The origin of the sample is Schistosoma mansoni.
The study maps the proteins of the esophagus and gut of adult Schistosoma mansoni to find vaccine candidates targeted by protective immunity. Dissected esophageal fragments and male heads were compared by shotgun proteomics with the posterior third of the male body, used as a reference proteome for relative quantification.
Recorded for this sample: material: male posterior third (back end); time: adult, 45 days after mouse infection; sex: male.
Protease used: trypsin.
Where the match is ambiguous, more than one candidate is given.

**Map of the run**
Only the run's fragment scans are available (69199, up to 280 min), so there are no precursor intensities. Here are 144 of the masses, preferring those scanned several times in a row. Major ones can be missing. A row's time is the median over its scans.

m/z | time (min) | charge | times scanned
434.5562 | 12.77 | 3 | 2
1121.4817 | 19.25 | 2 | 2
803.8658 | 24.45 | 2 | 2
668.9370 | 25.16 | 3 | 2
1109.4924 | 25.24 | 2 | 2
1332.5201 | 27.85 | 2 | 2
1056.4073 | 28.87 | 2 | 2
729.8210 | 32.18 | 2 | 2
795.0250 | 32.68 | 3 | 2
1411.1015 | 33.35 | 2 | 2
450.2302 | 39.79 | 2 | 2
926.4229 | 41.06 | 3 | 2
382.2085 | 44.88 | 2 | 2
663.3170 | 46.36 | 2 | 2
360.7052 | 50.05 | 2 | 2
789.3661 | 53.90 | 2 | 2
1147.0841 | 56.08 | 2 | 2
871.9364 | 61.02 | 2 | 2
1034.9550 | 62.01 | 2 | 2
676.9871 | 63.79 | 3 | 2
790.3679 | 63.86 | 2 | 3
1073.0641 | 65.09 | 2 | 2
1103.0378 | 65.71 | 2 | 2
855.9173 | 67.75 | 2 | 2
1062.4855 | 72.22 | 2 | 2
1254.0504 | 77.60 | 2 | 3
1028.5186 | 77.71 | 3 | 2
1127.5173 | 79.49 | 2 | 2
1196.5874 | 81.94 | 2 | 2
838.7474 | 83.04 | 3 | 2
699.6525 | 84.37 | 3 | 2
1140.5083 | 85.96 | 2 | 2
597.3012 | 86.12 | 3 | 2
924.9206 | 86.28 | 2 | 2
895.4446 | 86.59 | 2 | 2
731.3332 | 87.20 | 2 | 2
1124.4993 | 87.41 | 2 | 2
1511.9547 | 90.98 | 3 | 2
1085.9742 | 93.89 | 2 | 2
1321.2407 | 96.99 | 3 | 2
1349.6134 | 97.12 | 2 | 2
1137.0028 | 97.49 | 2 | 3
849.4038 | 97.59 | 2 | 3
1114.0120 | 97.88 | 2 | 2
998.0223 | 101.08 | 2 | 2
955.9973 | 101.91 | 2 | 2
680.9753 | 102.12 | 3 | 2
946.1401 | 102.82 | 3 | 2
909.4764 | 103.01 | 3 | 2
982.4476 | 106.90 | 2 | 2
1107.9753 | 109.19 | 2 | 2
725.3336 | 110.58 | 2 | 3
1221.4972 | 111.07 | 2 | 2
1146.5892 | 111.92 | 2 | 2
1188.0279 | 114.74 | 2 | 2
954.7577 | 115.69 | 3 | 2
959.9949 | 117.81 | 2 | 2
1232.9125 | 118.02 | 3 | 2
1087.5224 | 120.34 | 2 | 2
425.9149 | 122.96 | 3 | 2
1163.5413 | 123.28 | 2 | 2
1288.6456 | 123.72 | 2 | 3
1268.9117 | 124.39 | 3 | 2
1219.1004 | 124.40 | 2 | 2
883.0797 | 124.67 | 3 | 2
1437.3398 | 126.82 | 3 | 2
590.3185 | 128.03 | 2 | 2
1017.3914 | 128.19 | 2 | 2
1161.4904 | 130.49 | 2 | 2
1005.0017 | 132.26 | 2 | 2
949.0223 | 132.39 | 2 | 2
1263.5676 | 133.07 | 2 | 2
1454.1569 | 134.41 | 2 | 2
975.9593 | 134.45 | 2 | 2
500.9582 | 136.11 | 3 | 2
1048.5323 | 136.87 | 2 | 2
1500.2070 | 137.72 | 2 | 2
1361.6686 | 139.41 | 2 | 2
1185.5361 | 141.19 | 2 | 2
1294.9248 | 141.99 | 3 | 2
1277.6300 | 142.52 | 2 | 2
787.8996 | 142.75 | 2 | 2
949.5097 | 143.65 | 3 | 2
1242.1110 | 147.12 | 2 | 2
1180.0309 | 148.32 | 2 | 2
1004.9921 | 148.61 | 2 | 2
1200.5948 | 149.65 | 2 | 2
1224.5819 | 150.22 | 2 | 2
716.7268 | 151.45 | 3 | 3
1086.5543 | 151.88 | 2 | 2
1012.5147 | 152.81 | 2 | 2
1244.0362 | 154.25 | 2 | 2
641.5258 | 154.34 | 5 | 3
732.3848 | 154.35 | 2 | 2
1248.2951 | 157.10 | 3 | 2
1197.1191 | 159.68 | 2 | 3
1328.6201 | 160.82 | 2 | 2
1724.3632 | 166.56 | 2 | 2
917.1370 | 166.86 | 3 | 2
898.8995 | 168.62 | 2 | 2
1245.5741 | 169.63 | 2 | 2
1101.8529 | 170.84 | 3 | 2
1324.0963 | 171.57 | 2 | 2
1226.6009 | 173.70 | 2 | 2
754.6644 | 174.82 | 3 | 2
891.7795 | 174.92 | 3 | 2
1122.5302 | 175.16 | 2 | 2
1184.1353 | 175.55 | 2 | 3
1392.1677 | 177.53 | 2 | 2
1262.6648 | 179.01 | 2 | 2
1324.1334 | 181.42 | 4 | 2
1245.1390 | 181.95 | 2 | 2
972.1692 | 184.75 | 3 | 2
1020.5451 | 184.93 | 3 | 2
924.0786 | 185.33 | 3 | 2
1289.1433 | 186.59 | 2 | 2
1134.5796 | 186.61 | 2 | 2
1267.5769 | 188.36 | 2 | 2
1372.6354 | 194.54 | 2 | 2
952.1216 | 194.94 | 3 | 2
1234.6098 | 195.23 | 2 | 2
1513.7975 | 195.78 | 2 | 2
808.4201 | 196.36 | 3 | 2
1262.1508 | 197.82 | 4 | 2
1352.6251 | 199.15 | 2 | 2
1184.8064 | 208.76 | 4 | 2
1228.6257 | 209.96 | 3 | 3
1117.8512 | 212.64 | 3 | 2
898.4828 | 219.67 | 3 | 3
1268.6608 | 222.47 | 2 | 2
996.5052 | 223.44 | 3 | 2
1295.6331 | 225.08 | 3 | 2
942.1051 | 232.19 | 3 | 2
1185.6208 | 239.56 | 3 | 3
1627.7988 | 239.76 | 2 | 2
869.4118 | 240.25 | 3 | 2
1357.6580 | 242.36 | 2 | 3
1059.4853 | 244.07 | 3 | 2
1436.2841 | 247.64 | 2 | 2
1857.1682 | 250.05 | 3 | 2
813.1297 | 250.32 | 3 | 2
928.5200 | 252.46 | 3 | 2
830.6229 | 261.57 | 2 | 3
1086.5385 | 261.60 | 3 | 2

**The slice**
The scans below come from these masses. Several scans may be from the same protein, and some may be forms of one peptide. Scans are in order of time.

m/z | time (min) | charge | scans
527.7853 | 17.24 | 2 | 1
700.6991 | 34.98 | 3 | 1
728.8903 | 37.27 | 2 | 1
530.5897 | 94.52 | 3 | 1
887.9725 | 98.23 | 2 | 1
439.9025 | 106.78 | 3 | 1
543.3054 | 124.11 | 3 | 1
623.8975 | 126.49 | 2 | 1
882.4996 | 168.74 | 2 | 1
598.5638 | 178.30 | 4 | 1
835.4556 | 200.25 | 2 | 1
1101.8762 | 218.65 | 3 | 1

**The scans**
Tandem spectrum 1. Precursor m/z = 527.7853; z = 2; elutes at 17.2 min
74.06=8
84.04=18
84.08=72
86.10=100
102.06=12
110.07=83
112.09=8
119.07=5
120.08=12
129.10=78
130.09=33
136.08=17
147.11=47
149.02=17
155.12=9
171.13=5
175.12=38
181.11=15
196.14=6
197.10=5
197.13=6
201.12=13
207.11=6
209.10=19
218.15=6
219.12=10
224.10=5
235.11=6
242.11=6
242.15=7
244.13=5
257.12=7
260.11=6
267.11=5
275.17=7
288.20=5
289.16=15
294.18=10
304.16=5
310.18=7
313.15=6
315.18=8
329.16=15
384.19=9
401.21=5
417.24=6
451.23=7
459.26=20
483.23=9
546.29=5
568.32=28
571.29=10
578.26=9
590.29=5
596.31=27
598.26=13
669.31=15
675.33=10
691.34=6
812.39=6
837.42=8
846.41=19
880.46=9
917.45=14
Candidate: GRDPGIPSGAK (confidence 99%)
Fragment matches: 84.08 is immonium K-NH3; 86.10 is immonium L/I; 112.09 is immonium R-NH3; 129.10 is y1-H2O; 130.09 is y1-NH3; 147.11 is y1; 197.10 is b2-NH3; 201.12 is y2-NH3; 218.15 is y2; 224.10 is int(PSG-H2O); 242.11 is int(PSG); 275.17 is y3; 313.15 is int(PSGA); 329.16 is b3; 459.26 is y5; 483.23 is b5; 568.32 is a6; 596.31 is b6; 837.42 is b9

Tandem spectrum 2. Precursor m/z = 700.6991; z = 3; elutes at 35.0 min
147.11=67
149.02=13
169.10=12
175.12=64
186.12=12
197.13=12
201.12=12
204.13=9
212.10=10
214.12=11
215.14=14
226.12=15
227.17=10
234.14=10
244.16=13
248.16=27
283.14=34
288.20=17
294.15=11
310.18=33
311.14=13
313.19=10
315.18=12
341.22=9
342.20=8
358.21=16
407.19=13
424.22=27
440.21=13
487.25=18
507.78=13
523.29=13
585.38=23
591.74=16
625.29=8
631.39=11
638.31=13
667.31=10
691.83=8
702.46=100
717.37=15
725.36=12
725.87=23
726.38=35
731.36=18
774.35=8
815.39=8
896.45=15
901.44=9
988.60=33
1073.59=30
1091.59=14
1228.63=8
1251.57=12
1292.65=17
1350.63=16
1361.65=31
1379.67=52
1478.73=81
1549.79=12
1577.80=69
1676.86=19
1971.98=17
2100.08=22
Candidate: KGLGGETRPSHGDSVVVNYK (confidence 99%)
Fragment matches: 147.11 is y1; 169.10 is b2-NH3; 186.12 is b2; 310.18 is y2; 313.19 is int(VVN); 407.19 is y3-NH3; 424.22 is y3; 523.29 is y4; 638.31 is b13-NH3++; 731.36 is b15-NH3++; 901.44 is y17++; 1292.65 is b13; 1361.65 is b14-H2O; 1379.67 is b14; 1478.73 is b15; 1577.80 is b16; 1676.86 is b17; 1971.98 is y19; 2100.08 is parent

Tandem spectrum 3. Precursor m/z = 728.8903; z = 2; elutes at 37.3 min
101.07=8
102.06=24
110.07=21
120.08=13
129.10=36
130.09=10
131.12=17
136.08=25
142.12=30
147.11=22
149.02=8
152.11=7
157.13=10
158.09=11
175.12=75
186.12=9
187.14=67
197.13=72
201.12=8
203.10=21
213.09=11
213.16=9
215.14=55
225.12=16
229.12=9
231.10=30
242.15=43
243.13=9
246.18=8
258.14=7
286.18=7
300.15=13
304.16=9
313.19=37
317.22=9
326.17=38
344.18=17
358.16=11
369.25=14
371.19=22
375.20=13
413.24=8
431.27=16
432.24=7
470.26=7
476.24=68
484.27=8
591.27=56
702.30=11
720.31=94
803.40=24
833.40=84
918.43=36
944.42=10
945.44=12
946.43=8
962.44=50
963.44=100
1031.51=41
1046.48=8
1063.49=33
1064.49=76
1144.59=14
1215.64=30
Candidate: LQAIIDQEDKQR (confidence 99%)
Fragment matches: 101.07 is immonium Q; 102.06 is immonium E; 158.09 is y1-NH3; 175.12 is y1; 225.12 is b2-NH3; 242.15 is b2; 313.19 is b3; 413.24 is int(AIID); 431.27 is y3; 470.26 is int(IIDQ); 803.40 is y6; 918.43 is y7; 1031.51 is y8; 1144.59 is y9; 1215.64 is y10

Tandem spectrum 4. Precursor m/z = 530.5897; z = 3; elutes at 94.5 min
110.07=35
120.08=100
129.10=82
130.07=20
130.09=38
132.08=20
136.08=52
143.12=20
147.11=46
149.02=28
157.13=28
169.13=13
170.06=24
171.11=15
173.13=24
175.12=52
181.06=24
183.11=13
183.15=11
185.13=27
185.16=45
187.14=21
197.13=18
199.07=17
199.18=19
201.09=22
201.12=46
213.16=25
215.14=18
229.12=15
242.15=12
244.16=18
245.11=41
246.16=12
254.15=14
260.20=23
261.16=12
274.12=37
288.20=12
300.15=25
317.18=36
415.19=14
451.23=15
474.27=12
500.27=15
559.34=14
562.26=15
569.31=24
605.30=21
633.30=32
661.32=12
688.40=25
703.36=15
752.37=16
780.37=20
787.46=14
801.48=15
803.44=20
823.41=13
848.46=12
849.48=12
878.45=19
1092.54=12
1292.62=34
Candidate: REEFAFAIDSYNK (confidence 99%)
Fragment matches: 120.08 is immonium F; 129.10 is y1-H2O; 130.09 is y1-NH3; 136.08 is immonium Y; 147.11 is y1; 261.16 is y2; 300.15 is int(AID); 415.19 is b3; 562.26 is b4; 605.30 is a5; 633.30 is b5; 752.37 is a6; 780.37 is b6

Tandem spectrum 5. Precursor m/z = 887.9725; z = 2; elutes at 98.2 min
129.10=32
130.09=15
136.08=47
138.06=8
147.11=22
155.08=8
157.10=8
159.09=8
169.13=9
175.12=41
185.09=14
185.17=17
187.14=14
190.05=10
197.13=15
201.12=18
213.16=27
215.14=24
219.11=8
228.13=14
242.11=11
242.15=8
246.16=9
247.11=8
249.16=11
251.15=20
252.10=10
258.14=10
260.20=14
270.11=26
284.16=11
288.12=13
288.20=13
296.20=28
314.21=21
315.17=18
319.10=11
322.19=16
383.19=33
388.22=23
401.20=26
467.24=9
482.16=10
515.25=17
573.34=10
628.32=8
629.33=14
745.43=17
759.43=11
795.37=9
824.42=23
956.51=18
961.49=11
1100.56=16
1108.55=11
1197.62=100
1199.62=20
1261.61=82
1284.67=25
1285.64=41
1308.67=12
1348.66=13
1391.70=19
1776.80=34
Candidate: VLTISPGSQM(+15.99)ASVELAR (confidence 90%)
Fragment matches: 175.12 is y1; 185.17 is a2; 213.16 is b2; 242.11 is int(SPG); 246.16 is y2; 258.14 is int(ASV); 296.20 is b3-H2O; 314.21 is b3; 745.43 is y7; 1100.56 is y11-CH4SO; 1197.62 is y12-CH4SO; 1261.61 is y12; 1348.66 is y13

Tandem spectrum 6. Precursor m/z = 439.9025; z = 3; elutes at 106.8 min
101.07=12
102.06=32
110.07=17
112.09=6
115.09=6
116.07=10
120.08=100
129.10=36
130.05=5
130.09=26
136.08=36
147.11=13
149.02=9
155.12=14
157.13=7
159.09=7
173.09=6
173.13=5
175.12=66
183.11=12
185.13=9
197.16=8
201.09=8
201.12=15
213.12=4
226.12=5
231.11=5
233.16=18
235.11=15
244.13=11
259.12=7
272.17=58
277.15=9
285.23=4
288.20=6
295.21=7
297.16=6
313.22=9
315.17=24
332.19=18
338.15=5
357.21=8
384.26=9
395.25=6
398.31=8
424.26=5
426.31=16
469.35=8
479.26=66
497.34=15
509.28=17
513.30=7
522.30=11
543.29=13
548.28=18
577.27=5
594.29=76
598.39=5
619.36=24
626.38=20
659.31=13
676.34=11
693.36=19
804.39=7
Candidate: KDWLVQFEPR (confidence 99%)
Fragment matches: 101.07 is immonium Q; 102.06 is immonium E; 112.09 is immonium R-NH3; 120.08 is immonium F; 159.09 is immonium W; 175.12 is y1; 226.12 is b2-H2O; 244.13 is b2; 272.17 is y2; 543.29 is b4; 548.28 is y4; 659.31 is y5-NH3; 676.34 is y5

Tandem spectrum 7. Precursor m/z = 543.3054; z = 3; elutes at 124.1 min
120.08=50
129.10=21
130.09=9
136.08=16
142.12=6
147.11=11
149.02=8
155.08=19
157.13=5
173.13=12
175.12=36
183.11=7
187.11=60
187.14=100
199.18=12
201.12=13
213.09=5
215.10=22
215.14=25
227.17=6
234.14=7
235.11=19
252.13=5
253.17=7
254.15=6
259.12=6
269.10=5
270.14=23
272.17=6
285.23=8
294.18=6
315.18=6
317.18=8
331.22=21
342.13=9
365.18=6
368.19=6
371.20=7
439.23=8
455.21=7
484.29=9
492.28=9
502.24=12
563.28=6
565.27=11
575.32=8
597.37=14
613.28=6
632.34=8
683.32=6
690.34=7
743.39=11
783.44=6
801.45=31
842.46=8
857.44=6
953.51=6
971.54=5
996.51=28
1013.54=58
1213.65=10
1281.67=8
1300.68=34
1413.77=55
Candidate: TILSSIPDEIIDRR (confidence 99%)
Fragment matches: 173.13 is int(LS-CO); 175.12 is y1; 183.11 is int(LS-H2O); 187.14 is a2; 199.18 is int(IL-CO); 201.12 is int(LS); 213.09 is int(PD); 215.14 is b2; 227.17 is int(IL); 331.22 is y2; 342.13 is int(PDE); 455.21 is int(IPDE); 683.32 is int(PDEIID); 783.44 is y6-H2O; 801.45 is y6; 996.51 is y8-NH3; 1013.54 is y8; 1213.65 is y10; 1300.68 is y11; 1413.77 is y12

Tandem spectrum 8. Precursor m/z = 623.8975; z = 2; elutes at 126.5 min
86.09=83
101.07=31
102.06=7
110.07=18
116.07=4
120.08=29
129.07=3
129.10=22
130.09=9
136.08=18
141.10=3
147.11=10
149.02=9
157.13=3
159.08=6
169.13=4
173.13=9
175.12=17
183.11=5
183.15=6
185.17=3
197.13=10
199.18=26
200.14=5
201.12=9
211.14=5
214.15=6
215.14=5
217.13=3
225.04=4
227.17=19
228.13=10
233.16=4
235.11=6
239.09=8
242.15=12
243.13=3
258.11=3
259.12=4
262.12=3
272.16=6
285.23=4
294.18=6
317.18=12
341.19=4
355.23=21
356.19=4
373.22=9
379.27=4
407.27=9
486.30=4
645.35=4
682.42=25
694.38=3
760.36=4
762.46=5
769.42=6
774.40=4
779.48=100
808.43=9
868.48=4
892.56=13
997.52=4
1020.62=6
Candidate: ILQLPPVIPTR (confidence 99%)
Fragment matches: 101.07 is immonium Q; 175.12 is y1; 199.18 is a2; 227.17 is b2; 294.18 is int(PPV); 355.23 is b3; 356.19 is y3-NH3; 373.22 is y3; 407.27 is int(LPPV); 486.30 is y4; 682.42 is y6; 779.48 is y7; 892.56 is y8; 1020.62 is y9

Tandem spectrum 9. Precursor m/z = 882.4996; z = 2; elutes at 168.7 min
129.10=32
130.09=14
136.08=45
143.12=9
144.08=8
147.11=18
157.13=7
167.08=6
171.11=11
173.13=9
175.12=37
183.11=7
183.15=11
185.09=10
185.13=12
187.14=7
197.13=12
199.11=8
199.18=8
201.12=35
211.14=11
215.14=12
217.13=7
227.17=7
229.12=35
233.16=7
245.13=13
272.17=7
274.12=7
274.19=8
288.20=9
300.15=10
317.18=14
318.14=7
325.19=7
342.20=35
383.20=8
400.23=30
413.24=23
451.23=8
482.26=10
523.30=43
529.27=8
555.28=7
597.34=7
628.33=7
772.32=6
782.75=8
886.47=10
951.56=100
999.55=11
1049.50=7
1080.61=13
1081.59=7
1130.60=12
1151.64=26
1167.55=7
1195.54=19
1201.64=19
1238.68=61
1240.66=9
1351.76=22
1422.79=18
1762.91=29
Candidate: DLIALSAEPLLVEPQR (confidence 99%)
Fragment matches: 157.13 is int(IA-CO); 175.12 is y1; 183.15 is int(PL-CO); 185.13 is int(IA); 199.18 is int(LI-CO); 201.12 is a2; 211.14 is int(PL); 227.17 is int(LI); 229.12 is b2; 342.20 is b3; 383.20 is y3-NH3; 400.23 is y3; 413.24 is b4; 529.27 is y4; 628.33 is y5; 951.56 is y8; 1080.61 is y9; 1151.64 is y10; 1238.68 is y11; 1351.76 is y12; 1422.79 is y13

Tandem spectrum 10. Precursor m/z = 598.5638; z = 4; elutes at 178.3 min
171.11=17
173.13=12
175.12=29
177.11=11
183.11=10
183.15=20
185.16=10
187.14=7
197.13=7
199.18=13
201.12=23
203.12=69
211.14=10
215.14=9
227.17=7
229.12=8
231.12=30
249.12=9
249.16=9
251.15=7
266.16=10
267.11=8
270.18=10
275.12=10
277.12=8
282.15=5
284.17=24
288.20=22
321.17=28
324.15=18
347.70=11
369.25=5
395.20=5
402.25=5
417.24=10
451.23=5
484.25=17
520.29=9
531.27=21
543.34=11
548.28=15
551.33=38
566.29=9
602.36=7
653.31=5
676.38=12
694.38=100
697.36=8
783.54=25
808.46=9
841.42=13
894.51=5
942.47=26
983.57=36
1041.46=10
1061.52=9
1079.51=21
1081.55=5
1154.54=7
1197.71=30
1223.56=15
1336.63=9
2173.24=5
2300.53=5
Candidate: MVLGDGDIIHAFDLSIPLAEHK (confidence 60%)
Fragment matches: 203.12 is a2; 231.12 is b2; 266.16 is y2-H2O; 270.18 is int(VLG); 284.17 is y2; 347.70 is y6++; 395.20 is y3-H2O; 451.23 is int(LAEH); 484.25 is y4; 548.28 is int(PLAEH); 676.38 is y6-H2O; 694.38 is y6; 894.51 is y8

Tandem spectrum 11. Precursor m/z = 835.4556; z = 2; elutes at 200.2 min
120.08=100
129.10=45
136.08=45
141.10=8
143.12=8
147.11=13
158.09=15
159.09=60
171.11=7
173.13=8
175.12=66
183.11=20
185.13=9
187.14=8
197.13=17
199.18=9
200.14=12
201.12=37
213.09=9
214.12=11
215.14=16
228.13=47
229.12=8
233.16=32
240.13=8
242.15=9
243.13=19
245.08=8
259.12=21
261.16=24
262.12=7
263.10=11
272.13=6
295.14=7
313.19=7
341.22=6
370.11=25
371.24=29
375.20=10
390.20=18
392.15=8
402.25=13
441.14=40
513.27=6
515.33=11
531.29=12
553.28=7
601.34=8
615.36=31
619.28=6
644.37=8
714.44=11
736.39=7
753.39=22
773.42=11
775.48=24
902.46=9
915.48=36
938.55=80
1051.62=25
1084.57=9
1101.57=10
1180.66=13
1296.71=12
Candidate: LNFDEIYFINLLR (confidence 90%)
Fragment matches: 120.08 is immonium F; 136.08 is immonium Y; 158.09 is y1-NH3; 175.12 is y1; 200.14 is a2; 228.13 is b2; 341.22 is int(INL); 375.20 is b3; 392.15 is int(FDE); 515.33 is y4; 619.28 is b5; 775.48 is y6; 938.55 is y7; 1051.62 is y8; 1180.66 is y9

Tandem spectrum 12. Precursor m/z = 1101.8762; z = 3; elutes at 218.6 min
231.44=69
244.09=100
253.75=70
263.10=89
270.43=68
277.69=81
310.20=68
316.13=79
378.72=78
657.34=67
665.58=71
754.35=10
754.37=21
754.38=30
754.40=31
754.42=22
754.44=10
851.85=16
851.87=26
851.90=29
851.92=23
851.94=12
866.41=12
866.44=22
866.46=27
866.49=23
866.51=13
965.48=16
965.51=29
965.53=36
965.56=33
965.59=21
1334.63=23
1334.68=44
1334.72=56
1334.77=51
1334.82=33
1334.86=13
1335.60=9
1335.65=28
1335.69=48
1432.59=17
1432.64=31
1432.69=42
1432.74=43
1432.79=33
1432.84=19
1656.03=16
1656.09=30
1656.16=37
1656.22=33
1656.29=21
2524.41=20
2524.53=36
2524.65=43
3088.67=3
Candidate: no reliable match

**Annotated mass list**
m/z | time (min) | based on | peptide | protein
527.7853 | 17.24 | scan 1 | GRDPGIPSGAK | peptidylprolyl isomerase (A0A3Q0KES4)
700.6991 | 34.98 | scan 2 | KGLGGETRPSHGDSVVVNYK | peptidylprolyl isomerase (A0A3Q0KES4)
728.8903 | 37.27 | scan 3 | LQAIIDQEDKQR | Ribosome biogenesis regulatory protein (A0A5K4F957)
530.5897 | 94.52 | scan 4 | REEFAFAIDSYNK | peptidylprolyl isomerase (A0A3Q0KES4)
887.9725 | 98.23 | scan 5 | VLTISPGSQM(+15.99)ASVELAR | peptidylprolyl isomerase (A0A3Q0KES4)
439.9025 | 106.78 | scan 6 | KDWLVQFEPR | Ribosome biogenesis regulatory protein (A0A5K4F957)
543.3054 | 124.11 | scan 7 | TILSSIPDEIIDRR | Programmed cell death protein 10 (C4Q5Z1)
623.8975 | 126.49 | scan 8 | ILQLPPVIPTR | peptidylprolyl isomerase (A0A3Q0KES4)
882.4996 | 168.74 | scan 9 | DLIALSAEPLLVEPQR | Ribosome biogenesis regulatory protein (A0A5K4F957)
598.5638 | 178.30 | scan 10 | MVLGDGDIIHAFDLSIPLAEHK (uncertain) | peptidylprolyl isomerase (A0A3Q0KES4), if the peptide is right
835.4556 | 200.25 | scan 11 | LNFDEIYFINLLR | Ribosome biogenesis regulatory protein (A0A5K4F957)
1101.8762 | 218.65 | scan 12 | not assigned | -

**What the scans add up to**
- Scans 1, 2, 4, 5 and 8: 5 peptides of peptidylprolyl isomerase (A0A3Q0KES4). These scans cover residues 71-90, 145-155, 196-208, 212-222 and 303-319 of its 394 residues. Scan 10 may belong here too.
- Scans 3, 6, 9 and 11: 4 peptides of Ribosome biogenesis regulatory protein (A0A5K4F957). These scans cover residues 441-452, 473-485 and 668-693 of its 713 residues.